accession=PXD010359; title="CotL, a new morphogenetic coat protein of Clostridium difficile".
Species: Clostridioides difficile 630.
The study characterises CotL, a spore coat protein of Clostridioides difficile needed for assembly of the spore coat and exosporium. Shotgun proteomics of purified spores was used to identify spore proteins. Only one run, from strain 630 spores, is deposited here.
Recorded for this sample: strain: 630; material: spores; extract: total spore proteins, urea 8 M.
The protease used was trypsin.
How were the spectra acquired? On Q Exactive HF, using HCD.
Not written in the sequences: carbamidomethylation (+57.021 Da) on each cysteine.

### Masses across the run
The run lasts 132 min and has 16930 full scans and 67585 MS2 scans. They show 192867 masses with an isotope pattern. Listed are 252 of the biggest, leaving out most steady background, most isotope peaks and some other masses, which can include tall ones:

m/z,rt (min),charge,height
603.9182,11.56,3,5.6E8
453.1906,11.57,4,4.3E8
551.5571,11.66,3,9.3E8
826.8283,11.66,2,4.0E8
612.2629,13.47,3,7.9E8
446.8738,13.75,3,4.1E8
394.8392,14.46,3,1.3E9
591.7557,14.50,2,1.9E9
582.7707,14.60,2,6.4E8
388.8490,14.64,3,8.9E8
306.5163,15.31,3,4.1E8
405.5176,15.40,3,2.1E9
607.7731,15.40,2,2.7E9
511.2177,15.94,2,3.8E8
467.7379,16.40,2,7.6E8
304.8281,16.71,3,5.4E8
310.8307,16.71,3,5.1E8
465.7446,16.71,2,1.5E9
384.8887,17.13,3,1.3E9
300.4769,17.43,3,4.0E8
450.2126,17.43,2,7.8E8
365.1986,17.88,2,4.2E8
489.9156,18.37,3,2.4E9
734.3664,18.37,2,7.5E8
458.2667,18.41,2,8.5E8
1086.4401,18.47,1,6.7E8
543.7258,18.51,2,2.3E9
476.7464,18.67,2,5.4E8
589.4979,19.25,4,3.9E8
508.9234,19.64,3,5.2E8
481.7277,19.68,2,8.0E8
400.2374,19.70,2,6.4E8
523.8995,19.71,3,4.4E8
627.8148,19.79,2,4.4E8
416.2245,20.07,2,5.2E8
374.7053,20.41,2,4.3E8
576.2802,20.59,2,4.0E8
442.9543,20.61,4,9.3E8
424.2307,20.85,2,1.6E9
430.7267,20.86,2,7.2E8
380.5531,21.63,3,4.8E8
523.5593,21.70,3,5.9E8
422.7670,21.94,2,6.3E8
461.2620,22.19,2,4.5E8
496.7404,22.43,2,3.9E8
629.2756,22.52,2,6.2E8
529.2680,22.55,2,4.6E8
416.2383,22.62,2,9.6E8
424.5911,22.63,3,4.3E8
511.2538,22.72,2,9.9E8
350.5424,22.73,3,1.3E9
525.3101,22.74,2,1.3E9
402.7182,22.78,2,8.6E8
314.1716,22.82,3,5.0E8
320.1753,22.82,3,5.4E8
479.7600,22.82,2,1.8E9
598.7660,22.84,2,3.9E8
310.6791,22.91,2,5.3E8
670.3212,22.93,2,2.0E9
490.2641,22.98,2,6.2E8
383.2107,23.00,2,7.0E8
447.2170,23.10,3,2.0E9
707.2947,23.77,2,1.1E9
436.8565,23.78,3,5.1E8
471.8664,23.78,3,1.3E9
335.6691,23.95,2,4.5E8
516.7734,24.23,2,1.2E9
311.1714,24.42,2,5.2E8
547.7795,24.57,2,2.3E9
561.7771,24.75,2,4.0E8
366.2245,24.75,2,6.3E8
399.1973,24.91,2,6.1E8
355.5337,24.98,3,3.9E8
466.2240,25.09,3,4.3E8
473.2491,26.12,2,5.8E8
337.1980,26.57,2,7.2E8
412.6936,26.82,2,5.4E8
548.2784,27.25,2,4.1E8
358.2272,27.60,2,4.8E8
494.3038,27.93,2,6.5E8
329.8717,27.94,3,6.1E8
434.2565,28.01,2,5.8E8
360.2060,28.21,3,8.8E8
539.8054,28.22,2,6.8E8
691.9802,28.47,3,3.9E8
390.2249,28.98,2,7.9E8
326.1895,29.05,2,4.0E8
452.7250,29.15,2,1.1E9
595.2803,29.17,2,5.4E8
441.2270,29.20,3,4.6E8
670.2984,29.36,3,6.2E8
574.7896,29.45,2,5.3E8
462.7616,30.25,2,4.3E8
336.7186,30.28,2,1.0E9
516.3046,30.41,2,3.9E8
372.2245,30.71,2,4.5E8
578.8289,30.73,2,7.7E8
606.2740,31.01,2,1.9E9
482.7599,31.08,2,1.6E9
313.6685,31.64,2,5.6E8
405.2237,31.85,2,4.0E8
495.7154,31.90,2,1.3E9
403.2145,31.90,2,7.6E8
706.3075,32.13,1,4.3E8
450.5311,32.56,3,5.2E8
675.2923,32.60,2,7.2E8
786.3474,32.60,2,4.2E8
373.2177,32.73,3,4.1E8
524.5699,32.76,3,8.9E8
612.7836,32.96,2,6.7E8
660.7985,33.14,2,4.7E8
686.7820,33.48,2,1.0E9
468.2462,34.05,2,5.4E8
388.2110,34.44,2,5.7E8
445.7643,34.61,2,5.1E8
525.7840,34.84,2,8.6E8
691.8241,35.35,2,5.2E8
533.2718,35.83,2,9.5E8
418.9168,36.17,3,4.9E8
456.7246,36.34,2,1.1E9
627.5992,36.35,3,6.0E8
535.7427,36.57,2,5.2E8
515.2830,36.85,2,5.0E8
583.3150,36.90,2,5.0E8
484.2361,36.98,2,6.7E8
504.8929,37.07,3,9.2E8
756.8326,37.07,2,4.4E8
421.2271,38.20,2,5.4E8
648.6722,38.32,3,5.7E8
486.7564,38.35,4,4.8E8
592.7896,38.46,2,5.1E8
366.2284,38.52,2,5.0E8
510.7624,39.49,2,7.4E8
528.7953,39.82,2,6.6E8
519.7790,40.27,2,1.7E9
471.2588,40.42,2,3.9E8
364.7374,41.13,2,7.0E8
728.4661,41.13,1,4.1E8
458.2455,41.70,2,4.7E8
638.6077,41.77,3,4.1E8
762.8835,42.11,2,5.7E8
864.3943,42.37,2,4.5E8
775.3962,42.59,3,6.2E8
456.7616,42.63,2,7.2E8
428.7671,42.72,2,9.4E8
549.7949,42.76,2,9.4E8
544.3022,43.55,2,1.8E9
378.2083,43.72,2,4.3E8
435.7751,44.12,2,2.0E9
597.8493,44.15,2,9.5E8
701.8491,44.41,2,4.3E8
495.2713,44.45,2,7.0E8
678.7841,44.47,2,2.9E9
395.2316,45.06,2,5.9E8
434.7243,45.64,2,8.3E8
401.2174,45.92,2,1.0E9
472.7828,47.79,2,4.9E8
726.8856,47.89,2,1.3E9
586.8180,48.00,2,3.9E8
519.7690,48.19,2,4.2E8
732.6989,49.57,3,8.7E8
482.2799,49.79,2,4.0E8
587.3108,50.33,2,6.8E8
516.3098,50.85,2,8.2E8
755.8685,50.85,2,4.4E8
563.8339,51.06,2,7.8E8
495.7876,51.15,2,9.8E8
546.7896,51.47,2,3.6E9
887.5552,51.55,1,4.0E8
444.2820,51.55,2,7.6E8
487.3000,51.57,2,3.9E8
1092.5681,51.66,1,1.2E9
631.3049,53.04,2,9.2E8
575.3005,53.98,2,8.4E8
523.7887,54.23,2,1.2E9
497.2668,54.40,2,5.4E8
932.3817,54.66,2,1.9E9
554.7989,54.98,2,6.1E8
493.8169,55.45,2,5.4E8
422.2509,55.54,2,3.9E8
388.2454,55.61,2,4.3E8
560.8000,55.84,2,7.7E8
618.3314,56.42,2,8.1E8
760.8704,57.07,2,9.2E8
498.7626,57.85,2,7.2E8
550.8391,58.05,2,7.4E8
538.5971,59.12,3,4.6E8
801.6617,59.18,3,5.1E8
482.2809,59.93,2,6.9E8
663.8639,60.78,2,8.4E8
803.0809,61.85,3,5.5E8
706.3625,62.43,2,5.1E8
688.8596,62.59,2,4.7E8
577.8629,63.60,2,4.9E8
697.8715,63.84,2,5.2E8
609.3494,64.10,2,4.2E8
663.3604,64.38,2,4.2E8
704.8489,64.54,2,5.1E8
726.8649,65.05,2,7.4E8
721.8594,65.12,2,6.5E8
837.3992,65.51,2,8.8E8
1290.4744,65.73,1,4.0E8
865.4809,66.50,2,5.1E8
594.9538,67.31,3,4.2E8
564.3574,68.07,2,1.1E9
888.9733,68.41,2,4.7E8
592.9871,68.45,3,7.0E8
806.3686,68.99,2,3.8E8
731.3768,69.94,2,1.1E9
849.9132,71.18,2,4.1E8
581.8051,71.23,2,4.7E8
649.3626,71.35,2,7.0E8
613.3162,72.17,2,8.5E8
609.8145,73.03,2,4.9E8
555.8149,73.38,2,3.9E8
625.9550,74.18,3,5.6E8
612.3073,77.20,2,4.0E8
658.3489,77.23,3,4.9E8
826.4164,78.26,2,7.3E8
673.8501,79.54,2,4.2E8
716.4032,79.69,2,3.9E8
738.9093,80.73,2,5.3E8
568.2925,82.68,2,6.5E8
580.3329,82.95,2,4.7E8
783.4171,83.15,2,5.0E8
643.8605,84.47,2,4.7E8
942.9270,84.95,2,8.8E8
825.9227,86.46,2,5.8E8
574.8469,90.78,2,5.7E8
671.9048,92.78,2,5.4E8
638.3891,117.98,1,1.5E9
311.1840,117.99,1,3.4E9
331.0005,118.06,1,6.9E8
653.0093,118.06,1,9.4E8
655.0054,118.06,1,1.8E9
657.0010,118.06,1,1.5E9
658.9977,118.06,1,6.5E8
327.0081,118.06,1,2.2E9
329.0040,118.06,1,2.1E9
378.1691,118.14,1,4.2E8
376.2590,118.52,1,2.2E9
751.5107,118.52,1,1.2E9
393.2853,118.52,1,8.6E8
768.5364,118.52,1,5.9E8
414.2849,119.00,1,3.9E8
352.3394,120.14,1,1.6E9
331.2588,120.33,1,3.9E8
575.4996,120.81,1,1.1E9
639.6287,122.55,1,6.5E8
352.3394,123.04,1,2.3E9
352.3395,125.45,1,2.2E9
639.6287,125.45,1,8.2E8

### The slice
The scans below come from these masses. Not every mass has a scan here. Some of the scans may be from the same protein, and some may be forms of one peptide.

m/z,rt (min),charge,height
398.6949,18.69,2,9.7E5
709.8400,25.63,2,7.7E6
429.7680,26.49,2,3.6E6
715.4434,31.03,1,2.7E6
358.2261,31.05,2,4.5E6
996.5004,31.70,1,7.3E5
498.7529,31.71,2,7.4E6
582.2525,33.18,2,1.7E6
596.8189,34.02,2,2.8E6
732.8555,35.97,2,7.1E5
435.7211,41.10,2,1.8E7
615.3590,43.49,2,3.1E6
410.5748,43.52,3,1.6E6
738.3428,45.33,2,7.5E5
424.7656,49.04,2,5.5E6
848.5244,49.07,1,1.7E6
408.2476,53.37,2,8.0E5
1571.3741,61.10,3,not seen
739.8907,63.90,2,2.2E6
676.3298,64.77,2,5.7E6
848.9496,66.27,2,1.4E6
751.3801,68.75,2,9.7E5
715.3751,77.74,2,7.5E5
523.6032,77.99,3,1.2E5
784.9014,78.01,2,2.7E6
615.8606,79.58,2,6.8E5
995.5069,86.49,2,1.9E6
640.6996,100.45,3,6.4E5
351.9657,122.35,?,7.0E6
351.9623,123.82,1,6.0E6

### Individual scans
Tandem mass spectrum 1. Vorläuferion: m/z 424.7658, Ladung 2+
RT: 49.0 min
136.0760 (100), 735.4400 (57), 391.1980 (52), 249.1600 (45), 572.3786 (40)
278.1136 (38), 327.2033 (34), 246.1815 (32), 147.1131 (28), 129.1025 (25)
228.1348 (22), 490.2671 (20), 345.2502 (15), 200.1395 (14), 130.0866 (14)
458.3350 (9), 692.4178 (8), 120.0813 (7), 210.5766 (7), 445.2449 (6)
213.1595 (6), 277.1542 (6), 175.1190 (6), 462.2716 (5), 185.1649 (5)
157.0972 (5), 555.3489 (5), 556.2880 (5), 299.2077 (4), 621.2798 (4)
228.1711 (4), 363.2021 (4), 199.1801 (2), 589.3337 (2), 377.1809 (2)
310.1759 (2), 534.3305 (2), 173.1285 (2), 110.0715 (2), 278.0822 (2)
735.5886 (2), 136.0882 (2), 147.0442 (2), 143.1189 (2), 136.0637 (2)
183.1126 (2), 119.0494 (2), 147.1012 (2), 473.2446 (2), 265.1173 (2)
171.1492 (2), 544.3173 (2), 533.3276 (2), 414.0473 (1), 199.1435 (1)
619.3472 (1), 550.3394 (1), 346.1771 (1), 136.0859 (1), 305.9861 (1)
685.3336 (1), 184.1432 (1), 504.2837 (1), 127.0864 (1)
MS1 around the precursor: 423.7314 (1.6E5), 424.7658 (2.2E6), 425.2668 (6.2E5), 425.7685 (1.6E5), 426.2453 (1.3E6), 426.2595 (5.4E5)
Peak assignments: 147.1131 -> y1, 246.1815 -> y2, 345.2502 -> y3, 458.3350 -> y4, 572.3786 -> y5, 735.4400 -> y6, 277.1542 -> b2, 391.1980 -> b3, 504.2837 -> b4, 129.1025 -> y1-H2O, 130.0866 -> y1-NH3, 228.1711 -> y2-H2O, 555.3489 -> y5-NH3, 249.1600 -> a2, 363.2021 -> a3, 171.1492 -> internal-VV-CO, 185.1649 -> internal-LV-CO, 199.1435 -> internal-VV, 200.1395 -> internal-NL-CO, 213.1595 -> internal-LV, 228.1348 -> internal-NL, 278.1136 -> internal-YN, 327.2033 -> internal-NLV, 490.2671 -> internal-YNLV, 136.0760 -> Imm-Y
Peptide call: IYNLVVK
Estimated confidence: 0.99
Source protein: DNA topoisomerase 3 (topB2, Q185E5)

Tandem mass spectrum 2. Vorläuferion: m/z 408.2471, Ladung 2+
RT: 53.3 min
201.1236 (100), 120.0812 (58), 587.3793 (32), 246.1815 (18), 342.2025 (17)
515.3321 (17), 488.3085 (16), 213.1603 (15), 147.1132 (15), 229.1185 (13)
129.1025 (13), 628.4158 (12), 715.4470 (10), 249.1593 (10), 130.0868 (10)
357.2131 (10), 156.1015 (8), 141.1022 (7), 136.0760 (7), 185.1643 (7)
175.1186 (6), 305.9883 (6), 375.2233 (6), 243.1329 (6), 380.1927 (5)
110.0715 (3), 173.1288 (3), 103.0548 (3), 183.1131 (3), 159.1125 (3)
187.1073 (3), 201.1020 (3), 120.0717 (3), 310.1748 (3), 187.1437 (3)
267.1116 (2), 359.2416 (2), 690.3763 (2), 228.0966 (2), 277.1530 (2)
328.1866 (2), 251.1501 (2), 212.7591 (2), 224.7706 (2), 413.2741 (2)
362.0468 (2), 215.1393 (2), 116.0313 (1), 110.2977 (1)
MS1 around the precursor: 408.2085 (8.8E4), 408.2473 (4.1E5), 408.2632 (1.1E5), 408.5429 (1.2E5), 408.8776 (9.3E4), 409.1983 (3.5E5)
Peak assignments: 147.1132 -> y1, 246.1815 -> y2, 375.2233 -> y3, 488.3085 -> y4, 587.3793 -> y5, 229.1185 -> b2, 328.1866 -> b3, 129.1025 -> y1-H2O, 130.0868 -> y1-NH3, 357.2131 -> y3-H2O, 310.1748 -> b3-H2O, 201.1236 -> a2, 185.1643 -> internal-IV-CO, 213.1603 -> internal-IV, 215.1393 -> internal-LE-CO, 243.1329 -> internal-LE, 342.2025 -> internal-VLE
Peptide call: DIVLEVK
Estimated confidence: 0.98
Source protein: DNA topoisomerase 3 (topB2, Q185E5)

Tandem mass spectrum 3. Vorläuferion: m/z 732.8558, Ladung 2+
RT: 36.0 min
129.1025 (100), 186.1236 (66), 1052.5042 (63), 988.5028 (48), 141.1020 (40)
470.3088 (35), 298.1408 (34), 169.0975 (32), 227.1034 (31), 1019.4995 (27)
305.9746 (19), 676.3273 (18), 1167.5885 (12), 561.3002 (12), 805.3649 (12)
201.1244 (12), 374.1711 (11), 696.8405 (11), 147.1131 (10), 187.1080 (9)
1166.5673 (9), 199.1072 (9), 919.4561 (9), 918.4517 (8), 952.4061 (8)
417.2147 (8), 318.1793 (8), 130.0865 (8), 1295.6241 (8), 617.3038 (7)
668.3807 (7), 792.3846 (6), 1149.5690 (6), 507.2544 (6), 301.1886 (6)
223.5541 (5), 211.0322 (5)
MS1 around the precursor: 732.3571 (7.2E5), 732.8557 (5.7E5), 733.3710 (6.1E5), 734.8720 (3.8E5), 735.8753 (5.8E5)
Peak assignments: 147.1131 -> y1, 318.1793 -> y3, 561.3002 -> y5, 676.3273 -> y6, 805.3649 -> y7, 918.4517 -> y8, 1019.4995 -> y9, 1166.5673 -> y10, 1295.6241 -> y11, 696.8405 -> y12^2, 169.0975 -> b2, 298.1408 -> b3, 129.1025 -> y1-H2O, 130.0865 -> y1-NH3, 507.2544 -> b9-H2O^2, 141.1020 -> a2, 374.1711 -> internal-PEF, 919.4561 -> y8 isotope
Peptide call: APEFTLEDKDGNK selected as M+1
Estimated confidence: 0.99
Source protein: thioredoxin-dependent peroxiredoxin (bcp, Q187D3)

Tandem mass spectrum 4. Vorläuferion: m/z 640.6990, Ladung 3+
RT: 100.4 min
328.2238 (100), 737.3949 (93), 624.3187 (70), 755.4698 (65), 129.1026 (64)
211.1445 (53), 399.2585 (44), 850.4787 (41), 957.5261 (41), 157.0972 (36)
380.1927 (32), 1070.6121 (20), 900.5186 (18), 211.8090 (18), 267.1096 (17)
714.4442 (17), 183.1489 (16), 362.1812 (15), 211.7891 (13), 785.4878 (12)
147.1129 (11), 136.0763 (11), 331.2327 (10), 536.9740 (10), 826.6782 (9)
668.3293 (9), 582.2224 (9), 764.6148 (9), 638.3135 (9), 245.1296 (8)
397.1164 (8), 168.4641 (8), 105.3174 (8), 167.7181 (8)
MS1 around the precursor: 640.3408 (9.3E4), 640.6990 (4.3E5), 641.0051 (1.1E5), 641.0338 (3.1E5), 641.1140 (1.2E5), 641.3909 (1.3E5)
Peak assignments: 147.1129 -> y1, 331.2327 -> y3, 755.4698 -> y7, 957.5261 -> y9, 1070.6121 -> y10, 267.1096 -> b2, 380.1927 -> b3, 624.3187 -> b5, 737.3949 -> b6, 850.4787 -> b7, 129.1026 -> y1-H2O, 362.1812 -> b3-H2O, 183.1489 -> internal-LP-CO, 211.1445 -> internal-LP, 245.1296 -> internal-PF
Peptide call: HELPFILLSDPDLVAIK
Estimated confidence: 0.99
Source protein: thioredoxin-dependent peroxiredoxin (bcp, Q187D3)

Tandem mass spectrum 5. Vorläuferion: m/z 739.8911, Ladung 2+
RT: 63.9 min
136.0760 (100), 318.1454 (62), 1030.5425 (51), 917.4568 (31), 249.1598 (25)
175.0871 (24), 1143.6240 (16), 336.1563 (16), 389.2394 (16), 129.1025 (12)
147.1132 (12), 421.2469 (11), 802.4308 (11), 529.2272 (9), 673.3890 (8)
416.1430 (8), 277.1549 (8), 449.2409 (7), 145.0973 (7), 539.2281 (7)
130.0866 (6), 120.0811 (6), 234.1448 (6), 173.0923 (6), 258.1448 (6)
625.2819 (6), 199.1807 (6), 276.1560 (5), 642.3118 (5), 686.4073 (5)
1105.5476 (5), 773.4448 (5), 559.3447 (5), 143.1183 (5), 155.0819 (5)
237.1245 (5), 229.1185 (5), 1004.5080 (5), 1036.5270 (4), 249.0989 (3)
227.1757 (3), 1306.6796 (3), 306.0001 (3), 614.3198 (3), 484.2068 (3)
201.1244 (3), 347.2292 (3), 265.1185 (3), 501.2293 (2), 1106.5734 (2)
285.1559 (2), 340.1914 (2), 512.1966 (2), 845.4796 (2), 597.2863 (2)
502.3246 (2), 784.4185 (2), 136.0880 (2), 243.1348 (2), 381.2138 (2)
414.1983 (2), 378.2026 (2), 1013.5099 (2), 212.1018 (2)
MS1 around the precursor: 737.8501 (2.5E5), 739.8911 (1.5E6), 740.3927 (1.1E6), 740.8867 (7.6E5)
Peak assignments: 147.1132 -> y1, 276.1560 -> y2, 389.2394 -> y3, 502.3246 -> y4, 559.3447 -> y5, 673.3890 -> y6, 802.4308 -> y7, 917.4568 -> y8, 1030.5425 -> y9, 1143.6240 -> y10, 1306.6796 -> y11, 173.0923 -> b2, 336.1563 -> b3, 449.2409 -> b4, 129.1025 -> y1-H2O, 130.0866 -> y1-NH3, 258.1448 -> y2-H2O, 784.4185 -> y7-H2O, 1013.5099 -> y9-NH3, 155.0819 -> b2-H2O, 318.1454 -> b3-H2O, 145.0973 -> a2, 421.2469 -> a4, 199.1807 -> internal-II-CO, 201.1244 -> internal-ID-CO, 227.1757 -> internal-II, 229.1185 -> internal-ID, 237.1245 -> internal-TY-CO, 243.1348 -> internal-IE, 249.1598 -> internal-YI-CO, 265.1185 -> internal-TY, 277.1549 -> internal-YI, 285.1559 -> internal-NGI, 378.2026 -> internal-TYI, 414.1983 -> internal-ENGI, 416.1430 -> internal-DENG, 136.0760 -> Imm-Y
Peptide call: ATYIIDENGIIEK
Estimated confidence: 0.99
Source protein: thioredoxin-dependent peroxiredoxin (bcp, Q187D3)

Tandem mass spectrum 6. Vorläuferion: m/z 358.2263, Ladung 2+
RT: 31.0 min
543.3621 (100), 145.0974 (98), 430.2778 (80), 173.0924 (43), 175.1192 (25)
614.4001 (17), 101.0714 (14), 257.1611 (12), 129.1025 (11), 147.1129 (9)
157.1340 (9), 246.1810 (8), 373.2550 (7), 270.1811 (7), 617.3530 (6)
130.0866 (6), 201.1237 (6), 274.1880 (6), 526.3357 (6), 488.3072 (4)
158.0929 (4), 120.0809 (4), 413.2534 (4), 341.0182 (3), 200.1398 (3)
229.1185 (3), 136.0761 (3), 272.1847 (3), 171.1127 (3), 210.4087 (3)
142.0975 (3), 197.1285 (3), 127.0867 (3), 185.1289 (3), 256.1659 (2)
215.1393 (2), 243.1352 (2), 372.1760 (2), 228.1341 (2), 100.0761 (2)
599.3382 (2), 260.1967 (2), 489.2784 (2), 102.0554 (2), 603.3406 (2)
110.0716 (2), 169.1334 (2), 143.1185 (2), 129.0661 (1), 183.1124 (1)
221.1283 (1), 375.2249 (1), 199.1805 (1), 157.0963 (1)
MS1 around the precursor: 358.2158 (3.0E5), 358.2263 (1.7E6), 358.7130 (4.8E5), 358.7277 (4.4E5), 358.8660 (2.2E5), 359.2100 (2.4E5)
Peak assignments: 175.1192 -> y1, 274.1880 -> y2, 373.2550 -> y3, 430.2778 -> y4, 543.3621 -> y5, 272.1847 -> y5^2, 614.4001 -> y6, 173.0924 -> b2, 158.0929 -> y1-NH3, 257.1611 -> y2-NH3, 413.2534 -> y4-NH3, 526.3357 -> y5-NH3, 145.0974 -> a2, 129.1025 -> internal-GV-CO, 143.1185 -> internal-LG-CO, 157.0963 -> internal-GV, 157.1340 -> internal-AL-CO, 171.1127 -> internal-LG, 185.1289 -> internal-AL, 256.1659 -> internal-GVV, 270.1811 -> internal-LGV
Peptide call: TALGVVR
Estimated confidence: 0.99
Source protein: thioredoxin-dependent peroxiredoxin (bcp, Q187D3)

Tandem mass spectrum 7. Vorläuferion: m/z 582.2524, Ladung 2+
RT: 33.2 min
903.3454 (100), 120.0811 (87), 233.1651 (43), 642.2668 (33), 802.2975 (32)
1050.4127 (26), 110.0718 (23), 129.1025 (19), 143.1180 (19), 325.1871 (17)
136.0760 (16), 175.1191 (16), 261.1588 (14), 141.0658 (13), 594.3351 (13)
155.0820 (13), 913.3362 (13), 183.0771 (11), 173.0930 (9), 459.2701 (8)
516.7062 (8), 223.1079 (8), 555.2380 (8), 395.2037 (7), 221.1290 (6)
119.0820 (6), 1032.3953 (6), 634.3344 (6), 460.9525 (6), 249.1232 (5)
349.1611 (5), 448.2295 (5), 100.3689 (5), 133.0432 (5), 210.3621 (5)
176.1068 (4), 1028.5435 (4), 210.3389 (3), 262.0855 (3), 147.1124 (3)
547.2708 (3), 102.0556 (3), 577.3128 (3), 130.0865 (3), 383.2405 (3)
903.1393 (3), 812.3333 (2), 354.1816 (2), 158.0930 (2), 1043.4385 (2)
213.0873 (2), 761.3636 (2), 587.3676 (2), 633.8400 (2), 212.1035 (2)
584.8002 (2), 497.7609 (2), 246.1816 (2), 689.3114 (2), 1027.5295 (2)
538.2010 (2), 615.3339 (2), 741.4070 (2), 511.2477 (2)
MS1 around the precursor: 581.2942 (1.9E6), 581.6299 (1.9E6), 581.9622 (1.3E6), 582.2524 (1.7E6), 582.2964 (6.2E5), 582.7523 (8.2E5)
Peak assignments: 175.1191 -> y1, 395.2037 -> y3, 555.2380 -> y4, 642.2668 -> y5, 802.2975 -> y6, 903.3454 -> y7, 1050.4127 -> y8, 261.1588 -> b2, 158.0930 -> y1-NH3, 1032.3953 -> y8-H2O, 516.7062 -> y8-H2O^2, 233.1651 -> a2, 221.1290 -> internal-FT-CO, 249.1232 -> internal-FT, 262.0855 -> internal-TC, 120.0811 -> Imm-F, 133.0432 -> Imm-C(cam), 136.0760 -> Imm-Y
Peptide call: IFTCSCGYR
Estimated confidence: 0.99
Source protein: DNA topoisomerase 3 (topB2, Q185E5)

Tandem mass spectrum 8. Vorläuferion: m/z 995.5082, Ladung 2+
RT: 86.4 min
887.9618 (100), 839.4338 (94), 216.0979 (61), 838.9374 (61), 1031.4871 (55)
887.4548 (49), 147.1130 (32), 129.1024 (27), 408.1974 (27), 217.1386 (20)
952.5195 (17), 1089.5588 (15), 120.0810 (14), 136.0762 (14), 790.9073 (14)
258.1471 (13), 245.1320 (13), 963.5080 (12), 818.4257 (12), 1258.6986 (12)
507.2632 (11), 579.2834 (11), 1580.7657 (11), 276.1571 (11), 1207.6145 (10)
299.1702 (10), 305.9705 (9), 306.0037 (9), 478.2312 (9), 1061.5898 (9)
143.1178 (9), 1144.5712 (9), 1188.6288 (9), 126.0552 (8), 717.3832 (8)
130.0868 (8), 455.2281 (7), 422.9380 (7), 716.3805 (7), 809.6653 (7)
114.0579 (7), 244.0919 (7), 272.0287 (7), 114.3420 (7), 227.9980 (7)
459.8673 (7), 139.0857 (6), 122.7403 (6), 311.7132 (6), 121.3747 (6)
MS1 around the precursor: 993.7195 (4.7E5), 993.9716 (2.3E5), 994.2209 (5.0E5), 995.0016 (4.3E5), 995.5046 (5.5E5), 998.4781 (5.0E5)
Peak assignments: 147.1130 -> y1, 276.1571 -> y2, 478.2312 -> y4, 579.2834 -> y5, 963.5080 -> y9, 838.9374 -> y15^2, 887.4548 -> y16^2, 216.0979 -> b2, 507.2632 -> b5, 129.1024 -> y1-H2O, 130.0868 -> y1-NH3, 258.1471 -> y2-H2O, 455.2281 -> internal-PPPY, 136.0762 -> Imm-Y, 839.4338 -> y15^2 isotope, 887.9618 -> y16^2 isotope
Peptide call: TNPPPYLNEGTLLTAMEK selected as M+1
Estimated confidence: 0.85
Source protein: DNA topoisomerase 3 (topB2, Q185E5)

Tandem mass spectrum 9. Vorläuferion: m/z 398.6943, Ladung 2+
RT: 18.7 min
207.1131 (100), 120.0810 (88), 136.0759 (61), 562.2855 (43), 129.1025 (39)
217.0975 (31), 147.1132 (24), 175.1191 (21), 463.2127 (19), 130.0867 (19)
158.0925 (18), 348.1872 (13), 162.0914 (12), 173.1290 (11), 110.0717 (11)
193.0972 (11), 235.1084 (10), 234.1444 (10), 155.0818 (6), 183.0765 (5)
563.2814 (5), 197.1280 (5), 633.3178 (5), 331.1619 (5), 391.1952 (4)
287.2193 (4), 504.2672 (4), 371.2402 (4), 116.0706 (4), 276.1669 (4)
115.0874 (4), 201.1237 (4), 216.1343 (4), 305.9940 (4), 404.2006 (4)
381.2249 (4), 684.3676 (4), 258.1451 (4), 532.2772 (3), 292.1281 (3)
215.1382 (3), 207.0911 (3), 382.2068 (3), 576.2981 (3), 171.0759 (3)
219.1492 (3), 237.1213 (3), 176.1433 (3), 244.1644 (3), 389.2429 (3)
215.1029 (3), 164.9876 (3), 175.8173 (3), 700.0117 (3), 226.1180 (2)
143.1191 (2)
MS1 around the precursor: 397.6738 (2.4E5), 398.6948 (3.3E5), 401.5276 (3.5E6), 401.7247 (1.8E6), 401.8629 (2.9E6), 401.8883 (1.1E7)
Peak assignments: 147.1132 -> y1, 234.1444 -> y2, 348.1872 -> y3, 463.2127 -> y4, 562.2855 -> y5, 235.1084 -> b2, 129.1025 -> y1-H2O, 130.0867 -> y1-NH3, 216.1343 -> y2-H2O, 331.1619 -> y3-NH3, 217.0975 -> b2-H2O, 207.1131 -> a2, 215.1029 -> internal-VD, 120.0810 -> Imm-F
Peptide call: SFVDNSK
Estimated confidence: 0.99
Source protein: DNA topoisomerase 3 (topB2, Q185E5)

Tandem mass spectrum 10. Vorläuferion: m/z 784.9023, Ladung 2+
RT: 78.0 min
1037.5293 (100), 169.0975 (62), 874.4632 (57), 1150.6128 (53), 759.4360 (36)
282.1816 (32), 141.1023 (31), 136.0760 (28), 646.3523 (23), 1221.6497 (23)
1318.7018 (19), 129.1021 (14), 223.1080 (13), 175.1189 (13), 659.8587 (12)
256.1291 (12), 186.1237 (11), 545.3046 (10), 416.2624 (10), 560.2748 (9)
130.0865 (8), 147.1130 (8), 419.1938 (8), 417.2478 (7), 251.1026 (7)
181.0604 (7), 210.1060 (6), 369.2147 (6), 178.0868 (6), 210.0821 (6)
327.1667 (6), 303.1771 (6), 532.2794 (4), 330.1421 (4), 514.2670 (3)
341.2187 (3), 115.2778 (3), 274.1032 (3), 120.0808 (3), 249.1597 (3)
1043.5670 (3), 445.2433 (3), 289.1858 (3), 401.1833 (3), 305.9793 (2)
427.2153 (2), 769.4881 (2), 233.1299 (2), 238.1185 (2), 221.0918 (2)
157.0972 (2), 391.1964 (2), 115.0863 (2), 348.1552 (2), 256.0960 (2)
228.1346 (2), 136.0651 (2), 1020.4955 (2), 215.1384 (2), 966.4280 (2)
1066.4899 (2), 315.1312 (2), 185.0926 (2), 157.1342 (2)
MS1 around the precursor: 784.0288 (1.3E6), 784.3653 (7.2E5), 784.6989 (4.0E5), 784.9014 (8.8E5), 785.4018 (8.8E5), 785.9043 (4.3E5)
Peak assignments: 175.1189 -> y1, 303.1771 -> y2, 416.2624 -> y3, 545.3046 -> y4, 646.3523 -> y5, 759.4360 -> y6, 874.4632 -> y7, 1037.5293 -> y8, 1150.6128 -> y9, 1221.6497 -> y10, 1318.7018 -> y11, 659.8587 -> y11^2, 251.1026 -> b2, 348.1552 -> b3, 419.1938 -> b4, 532.2794 -> b5, 1020.4955 -> y8-NH3, 330.1421 -> b3-H2O, 401.1833 -> b4-H2O, 514.2670 -> b5-H2O, 223.1080 -> a2, 391.1964 -> a4, 141.1023 -> internal-PA-CO, 157.0972 -> internal-SP-CO, 169.0975 -> internal-PA, 185.0926 -> internal-SP, 215.1384 -> internal-LT, 238.1185 -> internal-SPA-H2O, 256.1291 -> internal-SPA, 282.1816 -> internal-PAL, 369.2147 -> internal-SPAL, 445.2433 -> internal-PALY, 560.2748 -> internal-PALYD, 136.0760 -> Imm-Y
Peptide call: YSPALYDLTELQR
Estimated confidence: 0.99
Source protein: DNA topoisomerase 3 (topB2, Q185E5)

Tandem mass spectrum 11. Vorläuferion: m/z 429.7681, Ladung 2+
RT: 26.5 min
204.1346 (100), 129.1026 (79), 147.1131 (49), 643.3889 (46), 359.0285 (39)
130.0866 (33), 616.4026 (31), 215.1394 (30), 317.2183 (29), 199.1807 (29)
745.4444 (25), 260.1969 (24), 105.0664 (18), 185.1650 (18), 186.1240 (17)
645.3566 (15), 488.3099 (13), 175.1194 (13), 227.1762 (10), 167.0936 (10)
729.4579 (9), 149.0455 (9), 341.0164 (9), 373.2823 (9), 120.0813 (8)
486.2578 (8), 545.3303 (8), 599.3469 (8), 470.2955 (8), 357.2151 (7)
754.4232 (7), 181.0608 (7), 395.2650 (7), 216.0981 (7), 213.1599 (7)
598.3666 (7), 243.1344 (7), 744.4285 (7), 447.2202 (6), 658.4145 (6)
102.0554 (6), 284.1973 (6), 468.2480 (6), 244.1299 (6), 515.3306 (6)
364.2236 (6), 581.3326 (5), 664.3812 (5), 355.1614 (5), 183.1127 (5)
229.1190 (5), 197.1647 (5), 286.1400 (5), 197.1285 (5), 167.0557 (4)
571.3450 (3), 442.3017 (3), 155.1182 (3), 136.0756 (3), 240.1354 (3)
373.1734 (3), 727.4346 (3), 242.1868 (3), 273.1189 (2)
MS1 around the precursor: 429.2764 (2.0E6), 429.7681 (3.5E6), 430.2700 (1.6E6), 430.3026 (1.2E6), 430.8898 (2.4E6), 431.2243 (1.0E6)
Peak assignments: 147.1131 -> y1, 260.1969 -> y2, 373.2823 -> y3, 488.3099 -> y4, 616.4026 -> y5, 745.4444 -> y6, 243.1344 -> b2, 486.2578 -> b4, 599.3469 -> b5, 129.1026 -> y1-H2O, 130.0866 -> y1-NH3, 242.1868 -> y2-H2O, 470.2955 -> y4-H2O, 727.4346 -> y6-H2O, 364.2236 -> y6-H2O^2, 468.2480 -> b4-H2O, 581.3326 -> b5-H2O, 215.1394 -> a2, 571.3450 -> a5, 355.1614 -> internal-EKD-H2O, 357.2151 -> internal-KDL, 373.1734 -> internal-EKD, 102.0554 -> Imm-E
Peptide call: LEKDLLK
Estimated confidence: 0.50
Runners-up: LEKDILK (prob. 0.50)
Mass alone cannot separate the I and L versions.
Source protein: a variant or close relative of DNA topoisomerase 3 (topB2, Q185E5)

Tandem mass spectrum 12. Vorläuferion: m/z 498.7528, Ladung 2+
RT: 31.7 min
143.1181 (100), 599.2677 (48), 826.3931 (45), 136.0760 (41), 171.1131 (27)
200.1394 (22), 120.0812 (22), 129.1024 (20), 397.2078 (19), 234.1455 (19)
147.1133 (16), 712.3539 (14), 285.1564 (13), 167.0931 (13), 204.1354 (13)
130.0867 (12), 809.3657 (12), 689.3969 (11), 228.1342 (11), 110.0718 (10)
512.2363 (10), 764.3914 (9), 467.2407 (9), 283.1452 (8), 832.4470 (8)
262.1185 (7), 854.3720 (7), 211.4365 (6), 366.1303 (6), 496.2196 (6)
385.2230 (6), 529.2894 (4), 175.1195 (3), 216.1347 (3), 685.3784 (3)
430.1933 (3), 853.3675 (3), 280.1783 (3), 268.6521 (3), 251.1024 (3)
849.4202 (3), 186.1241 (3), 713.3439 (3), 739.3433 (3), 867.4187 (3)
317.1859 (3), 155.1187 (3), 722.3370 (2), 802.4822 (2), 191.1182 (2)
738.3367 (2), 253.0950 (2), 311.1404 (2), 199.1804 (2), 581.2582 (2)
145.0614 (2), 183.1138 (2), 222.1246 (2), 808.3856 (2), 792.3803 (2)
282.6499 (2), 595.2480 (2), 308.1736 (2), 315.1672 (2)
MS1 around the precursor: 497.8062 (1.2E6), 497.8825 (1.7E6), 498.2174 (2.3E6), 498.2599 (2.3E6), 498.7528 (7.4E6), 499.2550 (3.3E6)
Peak assignments: 147.1133 -> y1, 234.1455 -> y2, 397.2078 -> y3, 512.2363 -> y4, 599.2677 -> y5, 712.3539 -> y6, 826.3931 -> y7, 171.1131 -> b2, 285.1564 -> b3, 129.1024 -> y1-H2O, 130.0867 -> y1-NH3, 216.1347 -> y2-H2O, 581.2582 -> y5-H2O, 808.3856 -> y7-H2O, 809.3657 -> y7-NH3, 143.1181 -> a2, 200.1394 -> internal-NI-CO, 228.1342 -> internal-NI, 251.1024 -> internal-YS, 315.1672 -> internal-NIS, 366.1303 -> internal-SDY, 430.1933 -> internal-NISD, 136.0760 -> Imm-Y
Peptide call: AVNISDYSK
Estimated confidence: 0.99
Source protein: DNA topoisomerase 3 (topB2, Q185E5)

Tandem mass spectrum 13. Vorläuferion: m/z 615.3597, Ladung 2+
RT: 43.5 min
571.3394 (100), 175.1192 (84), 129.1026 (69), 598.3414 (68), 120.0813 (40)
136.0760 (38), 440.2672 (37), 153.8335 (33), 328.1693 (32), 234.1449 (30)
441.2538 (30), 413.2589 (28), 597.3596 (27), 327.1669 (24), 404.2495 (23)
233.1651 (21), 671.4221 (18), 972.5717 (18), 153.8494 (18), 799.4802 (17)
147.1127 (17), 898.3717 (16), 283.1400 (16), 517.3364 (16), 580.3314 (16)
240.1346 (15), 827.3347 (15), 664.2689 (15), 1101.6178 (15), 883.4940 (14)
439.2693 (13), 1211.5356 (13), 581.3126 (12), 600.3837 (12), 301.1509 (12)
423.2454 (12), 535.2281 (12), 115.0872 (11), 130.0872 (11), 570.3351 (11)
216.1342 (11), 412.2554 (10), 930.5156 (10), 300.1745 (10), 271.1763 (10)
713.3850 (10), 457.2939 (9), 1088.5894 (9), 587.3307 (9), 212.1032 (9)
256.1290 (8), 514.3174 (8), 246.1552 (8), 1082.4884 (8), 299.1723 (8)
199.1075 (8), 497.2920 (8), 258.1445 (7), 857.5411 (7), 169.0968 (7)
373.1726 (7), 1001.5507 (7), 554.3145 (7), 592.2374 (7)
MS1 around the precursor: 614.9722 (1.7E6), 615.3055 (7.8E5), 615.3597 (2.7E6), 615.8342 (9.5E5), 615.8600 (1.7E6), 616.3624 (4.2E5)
Peak assignments: 147.1127 -> y1, 234.1449 -> y2, 404.2495 -> y4, 517.3364 -> y5, 857.5411 -> y8, 972.5717 -> y9, 1101.6178 -> y10, 258.1445 -> b2, 373.1726 -> b3, 713.3850 -> b6, 883.4940 -> b8, 129.1026 -> y1-H2O, 130.0872 -> y1-NH3, 216.1342 -> y2-H2O, 240.1346 -> b2-H2O
Peptide call: KEDIQVIGISK
Estimated confidence: 0.99
Source protein: thioredoxin-dependent peroxiredoxin (bcp, Q187D3)

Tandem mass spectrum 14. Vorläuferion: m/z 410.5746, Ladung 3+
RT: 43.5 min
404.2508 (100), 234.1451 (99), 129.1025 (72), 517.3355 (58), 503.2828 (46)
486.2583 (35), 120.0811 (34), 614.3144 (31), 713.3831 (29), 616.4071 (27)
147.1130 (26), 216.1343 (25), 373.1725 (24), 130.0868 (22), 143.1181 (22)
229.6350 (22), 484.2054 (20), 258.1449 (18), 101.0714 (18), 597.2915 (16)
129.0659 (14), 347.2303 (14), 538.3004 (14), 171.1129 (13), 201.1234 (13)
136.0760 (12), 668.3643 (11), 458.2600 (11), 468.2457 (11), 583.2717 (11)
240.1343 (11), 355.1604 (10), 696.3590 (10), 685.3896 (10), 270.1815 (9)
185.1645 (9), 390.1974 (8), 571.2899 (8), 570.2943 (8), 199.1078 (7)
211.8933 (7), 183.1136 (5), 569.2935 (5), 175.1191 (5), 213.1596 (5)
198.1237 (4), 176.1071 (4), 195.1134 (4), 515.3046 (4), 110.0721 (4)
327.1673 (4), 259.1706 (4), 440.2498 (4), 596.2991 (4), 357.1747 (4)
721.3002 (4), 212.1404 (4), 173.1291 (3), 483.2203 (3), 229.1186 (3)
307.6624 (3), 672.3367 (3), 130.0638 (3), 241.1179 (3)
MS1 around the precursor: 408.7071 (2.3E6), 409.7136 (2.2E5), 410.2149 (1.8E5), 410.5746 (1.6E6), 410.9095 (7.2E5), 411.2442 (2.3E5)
Same neutral mass as scan 13, in a different charge state and at about the same time. Shared peaks include that scan's b2, b3, b6, y1, y2, y4 and y5.
Peak assignments: 147.1130 -> y1, 234.1451 -> y2, 347.2303 -> y3, 404.2508 -> y4, 517.3355 -> y5, 259.1706 -> y5^2, 616.4071 -> y6, 258.1449 -> b2, 373.1725 -> b3, 486.2583 -> b4, 614.3144 -> b5, 307.6624 -> b5^2, 713.3831 -> b6, 129.1025 -> y1-H2O, 130.0868 -> y1-NH3, 216.1343 -> y2-H2O, 240.1343 -> b2-H2O, 241.1179 -> b2-NH3, 355.1604 -> b3-H2O, 468.2457 -> b4-H2O, 596.2991 -> b5-H2O, 597.2915 -> b5-NH3, 696.3590 -> b6-NH3, 458.2600 -> a4, 685.3896 -> a6, 143.1181 -> internal-IG-CO, 171.1129 -> internal-IG, 173.1291 -> internal-IS-CO, 183.1136 -> internal-IS-H2O, 185.1645 -> internal-VI-CO, 201.1234 -> internal-IS, 213.1596 -> internal-VI, 229.1186 -> internal-DI, 270.1815 -> internal-VIG, 357.1747 -> internal-DIQ, 101.0714 -> Imm-Q
Peptide call: KEDIQVIGISK
Estimated confidence: 0.99
Source protein: thioredoxin-dependent peroxiredoxin (bcp, Q187D3)

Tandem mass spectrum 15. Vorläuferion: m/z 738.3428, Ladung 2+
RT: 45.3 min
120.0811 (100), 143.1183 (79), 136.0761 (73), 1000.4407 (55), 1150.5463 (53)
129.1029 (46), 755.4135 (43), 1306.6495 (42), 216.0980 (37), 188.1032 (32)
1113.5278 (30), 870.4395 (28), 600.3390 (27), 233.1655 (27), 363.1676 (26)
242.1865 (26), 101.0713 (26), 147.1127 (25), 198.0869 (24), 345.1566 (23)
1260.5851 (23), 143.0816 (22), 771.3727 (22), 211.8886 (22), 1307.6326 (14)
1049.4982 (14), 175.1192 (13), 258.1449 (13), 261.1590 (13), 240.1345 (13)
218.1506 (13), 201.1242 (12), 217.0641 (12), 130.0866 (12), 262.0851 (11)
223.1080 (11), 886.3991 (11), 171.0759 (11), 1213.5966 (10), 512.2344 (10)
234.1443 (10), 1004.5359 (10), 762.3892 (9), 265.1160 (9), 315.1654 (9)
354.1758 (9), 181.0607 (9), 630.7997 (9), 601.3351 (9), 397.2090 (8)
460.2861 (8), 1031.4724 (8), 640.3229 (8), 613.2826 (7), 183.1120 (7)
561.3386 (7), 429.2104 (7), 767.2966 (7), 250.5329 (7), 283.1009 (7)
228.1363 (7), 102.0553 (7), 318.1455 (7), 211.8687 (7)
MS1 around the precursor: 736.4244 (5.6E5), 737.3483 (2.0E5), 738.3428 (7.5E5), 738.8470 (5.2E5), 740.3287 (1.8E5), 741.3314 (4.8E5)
Peak assignments: 147.1127 -> y1, 234.1443 -> y2, 397.2090 -> y3, 512.2344 -> y4, 640.3229 -> y5, 771.3727 -> y6, 886.3991 -> y7, 1000.4407 -> y8, 1113.5278 -> y9, 1260.5851 -> y10, 630.7997 -> y10^2, 216.0980 -> b2, 363.1676 -> b3, 129.1029 -> y1-H2O, 130.0866 -> y1-NH3, 198.0869 -> b2-H2O, 345.1566 -> b3-H2O, 188.1032 -> a2, 228.1363 -> internal-IN, 233.1655 -> internal-FI-CO, 261.1590 -> internal-FI, 120.0811 -> Imm-F, 136.0761 -> Imm-Y
Peptide call: NTFINDMKDYSK
Estimated confidence: 0.99
Source protein: DNA topoisomerase 3 (topB2, Q185E5)

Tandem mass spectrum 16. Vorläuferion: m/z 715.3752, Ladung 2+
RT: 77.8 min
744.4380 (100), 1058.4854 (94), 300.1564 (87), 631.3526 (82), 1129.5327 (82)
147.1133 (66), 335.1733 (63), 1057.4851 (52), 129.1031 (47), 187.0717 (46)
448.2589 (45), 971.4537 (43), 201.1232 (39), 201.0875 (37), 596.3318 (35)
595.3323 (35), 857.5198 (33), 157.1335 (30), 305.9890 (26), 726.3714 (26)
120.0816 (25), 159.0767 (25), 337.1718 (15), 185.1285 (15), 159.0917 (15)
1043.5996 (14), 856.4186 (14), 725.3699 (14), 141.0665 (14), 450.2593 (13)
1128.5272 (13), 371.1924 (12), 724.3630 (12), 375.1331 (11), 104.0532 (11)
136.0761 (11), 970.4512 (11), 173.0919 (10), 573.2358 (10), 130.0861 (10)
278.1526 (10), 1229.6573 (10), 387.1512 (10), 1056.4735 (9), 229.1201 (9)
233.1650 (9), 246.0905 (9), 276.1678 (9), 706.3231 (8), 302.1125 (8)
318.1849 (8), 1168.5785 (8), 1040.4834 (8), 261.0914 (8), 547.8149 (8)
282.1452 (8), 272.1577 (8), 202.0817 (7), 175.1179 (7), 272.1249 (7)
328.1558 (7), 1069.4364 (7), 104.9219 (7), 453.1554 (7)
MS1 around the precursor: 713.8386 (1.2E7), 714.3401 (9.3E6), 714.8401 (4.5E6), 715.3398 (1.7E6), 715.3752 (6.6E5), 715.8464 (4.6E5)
Peak assignments: 175.1179 -> y1, 276.1678 -> y2, 631.3526 -> y6, 744.4380 -> y7, 857.5198 -> y8, 1043.5996 -> y9, 1229.6573 -> y11, 201.0875 -> b2, 272.1249 -> b3, 387.1512 -> b4, 573.2358 -> b5, 856.4186 -> b8, 173.0919 -> a2, 159.0917 -> Imm-W
Peptide call: AEADWIIGINATR
Estimated confidence: 0.99
Source protein: DNA topoisomerase 3 (topB2, Q185E5)

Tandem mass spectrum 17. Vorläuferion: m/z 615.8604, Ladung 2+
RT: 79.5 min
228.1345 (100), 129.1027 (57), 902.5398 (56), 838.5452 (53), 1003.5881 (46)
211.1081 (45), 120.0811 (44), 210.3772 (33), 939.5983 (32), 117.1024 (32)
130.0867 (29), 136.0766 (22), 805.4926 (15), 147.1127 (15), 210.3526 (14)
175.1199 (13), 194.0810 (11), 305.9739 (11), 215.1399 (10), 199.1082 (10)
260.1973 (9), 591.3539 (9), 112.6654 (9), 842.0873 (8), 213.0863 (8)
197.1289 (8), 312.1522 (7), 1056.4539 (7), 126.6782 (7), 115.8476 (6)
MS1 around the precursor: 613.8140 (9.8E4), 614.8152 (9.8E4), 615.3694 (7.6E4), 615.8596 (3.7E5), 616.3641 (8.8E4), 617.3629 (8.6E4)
Peak assignments: 147.1127 -> y1, 260.1973 -> y2, 591.3539 -> y5, 805.4926 -> y7, 902.5398 -> y8, 1003.5881 -> y9, 228.1345 -> b2, 129.1027 -> y1-H2O, 130.0867 -> y1-NH3, 838.5452 -> y8-CH4SO, 211.1081 -> b2-NH3, 312.1522 -> b3-NH3, 197.1289 -> internal-TL-H2O, 199.1082 -> internal-TP, 215.1399 -> internal-TL
Peptide call: VQTPTLAM(+15.99)LLK
Estimated confidence: 0.99
Source protein: DNA topoisomerase 3 (topB2, Q185E5)

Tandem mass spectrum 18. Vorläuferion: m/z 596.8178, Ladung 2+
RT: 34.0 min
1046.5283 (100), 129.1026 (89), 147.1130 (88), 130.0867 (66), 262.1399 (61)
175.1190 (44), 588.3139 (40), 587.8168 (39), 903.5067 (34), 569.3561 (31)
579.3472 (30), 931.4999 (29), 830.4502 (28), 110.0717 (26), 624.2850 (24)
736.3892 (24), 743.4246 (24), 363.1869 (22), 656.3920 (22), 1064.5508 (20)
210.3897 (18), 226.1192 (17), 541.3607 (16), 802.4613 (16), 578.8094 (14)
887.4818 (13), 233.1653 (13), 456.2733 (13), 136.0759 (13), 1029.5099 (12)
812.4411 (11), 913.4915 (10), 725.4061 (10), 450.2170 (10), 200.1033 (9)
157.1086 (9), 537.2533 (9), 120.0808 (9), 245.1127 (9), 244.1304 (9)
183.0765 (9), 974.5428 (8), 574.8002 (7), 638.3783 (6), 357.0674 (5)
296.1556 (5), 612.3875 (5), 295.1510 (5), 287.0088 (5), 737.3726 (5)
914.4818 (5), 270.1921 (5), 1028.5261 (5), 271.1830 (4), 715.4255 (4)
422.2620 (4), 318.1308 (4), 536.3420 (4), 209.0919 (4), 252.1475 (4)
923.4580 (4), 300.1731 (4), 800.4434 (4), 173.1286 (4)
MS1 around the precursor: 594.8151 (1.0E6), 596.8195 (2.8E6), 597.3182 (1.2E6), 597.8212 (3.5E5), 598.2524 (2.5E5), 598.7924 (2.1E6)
Peak assignments: 147.1130 -> y1, 262.1399 -> y2, 363.1869 -> y3, 450.2170 -> y4, 537.2533 -> y5, 624.2850 -> y6, 737.3726 -> y7, 923.4580 -> y8, 270.1921 -> b2, 456.2733 -> b3, 569.3561 -> b4, 656.3920 -> b5, 743.4246 -> b6, 830.4502 -> b7, 931.4999 -> b8, 1046.5283 -> b9, 129.1026 -> y1-H2O, 130.0867 -> y1-NH3, 244.1304 -> y2-H2O, 245.1127 -> y2-NH3, 638.3783 -> b5-H2O, 725.4061 -> b6-H2O, 812.4411 -> b7-H2O, 913.4915 -> b8-H2O, 914.4818 -> b8-NH3, 1028.5261 -> b9-H2O, 1029.5099 -> b9-NH3, 541.3607 -> a4, 715.4255 -> a6, 802.4613 -> a7, 903.5067 -> a8, 587.8168 -> p-H2O^2, 588.3139 -> p-NH3^2, 300.1731 -> internal-LW
Peptide call: RLWISSSTDK
Estimated confidence: 0.99
Source protein: DNA topoisomerase 3 (topB2, Q185E5)

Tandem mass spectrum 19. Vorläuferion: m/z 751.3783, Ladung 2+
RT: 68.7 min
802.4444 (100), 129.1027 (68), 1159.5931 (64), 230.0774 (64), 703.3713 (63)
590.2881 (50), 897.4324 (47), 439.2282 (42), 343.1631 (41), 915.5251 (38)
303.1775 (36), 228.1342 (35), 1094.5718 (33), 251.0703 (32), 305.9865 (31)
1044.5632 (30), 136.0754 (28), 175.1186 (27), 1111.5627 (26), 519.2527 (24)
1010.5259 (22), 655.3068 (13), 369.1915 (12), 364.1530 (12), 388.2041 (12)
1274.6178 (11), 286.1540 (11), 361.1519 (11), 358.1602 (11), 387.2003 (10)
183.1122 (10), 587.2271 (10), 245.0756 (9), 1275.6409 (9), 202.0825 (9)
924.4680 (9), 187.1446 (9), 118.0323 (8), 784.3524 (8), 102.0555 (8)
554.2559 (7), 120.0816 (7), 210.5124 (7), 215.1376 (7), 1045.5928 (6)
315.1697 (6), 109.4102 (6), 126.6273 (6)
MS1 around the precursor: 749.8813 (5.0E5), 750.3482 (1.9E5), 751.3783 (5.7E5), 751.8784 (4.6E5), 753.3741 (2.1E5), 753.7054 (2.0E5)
Peak assignments: 175.1186 -> y1, 303.1775 -> y3, 519.2527 -> y5, 590.2881 -> y6, 703.3713 -> y7, 802.4444 -> y8, 915.5251 -> y9, 1044.5632 -> y10, 1159.5931 -> y11, 230.0774 -> b2, 343.1631 -> b3, 587.2271 -> b5, 286.1540 -> y3-NH3, 202.0825 -> a2, 315.1697 -> a3, 245.0756 -> internal-DE, 358.1602 -> internal-IDE, 102.0555 -> Imm-E
Peptide call: NDIDEIVIATDAGR
Estimated confidence: 0.99
Source protein: DNA topoisomerase 3 (topB2, Q185E5)

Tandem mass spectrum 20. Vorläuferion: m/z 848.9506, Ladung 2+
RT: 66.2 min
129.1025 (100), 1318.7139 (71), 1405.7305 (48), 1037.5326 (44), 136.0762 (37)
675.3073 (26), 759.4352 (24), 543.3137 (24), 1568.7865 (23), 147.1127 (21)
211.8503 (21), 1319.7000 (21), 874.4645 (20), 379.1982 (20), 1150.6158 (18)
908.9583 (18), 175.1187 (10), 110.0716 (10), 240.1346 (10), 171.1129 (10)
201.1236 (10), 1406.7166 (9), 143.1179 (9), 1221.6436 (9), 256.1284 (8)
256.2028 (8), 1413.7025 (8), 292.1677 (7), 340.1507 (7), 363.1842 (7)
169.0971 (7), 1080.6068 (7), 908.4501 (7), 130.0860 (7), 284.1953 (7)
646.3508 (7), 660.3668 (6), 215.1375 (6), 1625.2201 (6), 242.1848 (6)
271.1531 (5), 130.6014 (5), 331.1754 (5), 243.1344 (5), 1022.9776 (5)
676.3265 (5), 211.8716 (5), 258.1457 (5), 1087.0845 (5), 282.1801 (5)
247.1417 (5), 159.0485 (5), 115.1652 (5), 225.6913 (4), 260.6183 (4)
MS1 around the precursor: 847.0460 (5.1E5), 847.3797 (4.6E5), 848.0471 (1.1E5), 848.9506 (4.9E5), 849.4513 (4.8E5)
Against scan 10, this peptide measures about 128.10 Da heavier. The peaks in common include scan 10's y1, y5, y6, y7, y8, y9, y10 and y11. Shifted by that mass: scan 10's b2 to 379.1982 (b3 here), b5 to 660.3668 (b6 here).
Peak assignments: 175.1187 -> y1, 646.3508 -> y5, 759.4352 -> y6, 874.4645 -> y7, 1037.5326 -> y8, 1150.6158 -> y9, 1221.6436 -> y10, 1318.7139 -> y11, 1405.7305 -> y12, 1568.7865 -> y13, 292.1677 -> b2, 379.1982 -> b3, 660.3668 -> b6, 169.0971 -> internal-PA, 215.1375 -> internal-LT, 243.1344 -> internal-EL, 256.1284 -> internal-SPA, 282.1801 -> internal-PAL, 136.0762 -> Imm-Y
Peptide call: KYSPALYDLTELQR
Estimated confidence: 0.99
Source protein: DNA topoisomerase 3 (topB2, Q185E5)

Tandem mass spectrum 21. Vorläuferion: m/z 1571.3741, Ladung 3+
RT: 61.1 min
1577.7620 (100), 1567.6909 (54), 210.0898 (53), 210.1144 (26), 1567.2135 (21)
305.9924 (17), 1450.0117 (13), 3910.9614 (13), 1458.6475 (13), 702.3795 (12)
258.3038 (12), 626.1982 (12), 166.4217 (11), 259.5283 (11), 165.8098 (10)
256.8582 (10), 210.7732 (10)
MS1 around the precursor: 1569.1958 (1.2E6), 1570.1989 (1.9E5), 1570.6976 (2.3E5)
Peak assignments: -
Peptide call: unassigned

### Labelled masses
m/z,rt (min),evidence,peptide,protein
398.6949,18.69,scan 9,SFVDNSK,topB2
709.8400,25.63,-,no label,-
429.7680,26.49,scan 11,LEKDLLK (I or L uncertain),a variant or close relative of topB2
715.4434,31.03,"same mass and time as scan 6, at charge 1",TALGVVR,bcp
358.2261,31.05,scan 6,TALGVVR,bcp
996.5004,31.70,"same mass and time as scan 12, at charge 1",AVNISDYSK,topB2
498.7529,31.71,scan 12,AVNISDYSK,topB2
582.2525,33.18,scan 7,IFTCSCGYR,topB2
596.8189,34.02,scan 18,RLWISSSTDK,topB2
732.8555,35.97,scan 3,APEFTLEDKDGNK selected as M+1,bcp
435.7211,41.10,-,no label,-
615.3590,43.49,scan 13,KEDIQVIGISK,bcp
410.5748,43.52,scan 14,KEDIQVIGISK,bcp
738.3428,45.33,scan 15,NTFINDMKDYSK,topB2
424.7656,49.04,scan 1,IYNLVVK,topB2
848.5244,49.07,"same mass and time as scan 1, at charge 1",IYNLVVK,topB2
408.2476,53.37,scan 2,DIVLEVK,topB2
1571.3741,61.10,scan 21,no label,-
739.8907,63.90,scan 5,ATYIIDENGIIEK,bcp
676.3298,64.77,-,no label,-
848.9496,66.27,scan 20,KYSPALYDLTELQR,topB2
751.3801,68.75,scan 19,NDIDEIVIATDAGR,topB2
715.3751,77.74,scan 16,AEADWIIGINATR,topB2
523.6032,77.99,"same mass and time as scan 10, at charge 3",YSPALYDLTELQR,topB2
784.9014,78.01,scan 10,YSPALYDLTELQR,topB2
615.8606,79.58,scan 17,VQTPTLAM(+15.99)LLK,topB2
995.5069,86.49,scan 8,TNPPPYLNEGTLLTAMEK selected as M+1,topB2
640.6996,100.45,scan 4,HELPFILLSDPDLVAIK,bcp
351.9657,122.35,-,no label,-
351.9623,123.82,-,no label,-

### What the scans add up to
- Scans 1, 2, 7, 8, 9, 10, 11, 12, 15, 16, 17, 18, 19 and 20: 14 peptides of DNA topoisomerase 3 (topB2, Q185E5) or of its close relatives.
- Scans 3, 4, 5, 6, 13 and 14: 5 peptides of thioredoxin-dependent peroxiredoxin (bcp, Q187D3). These scans cover residues 8-20, 60-70, 83-99 and 113-132 of its 154 residues.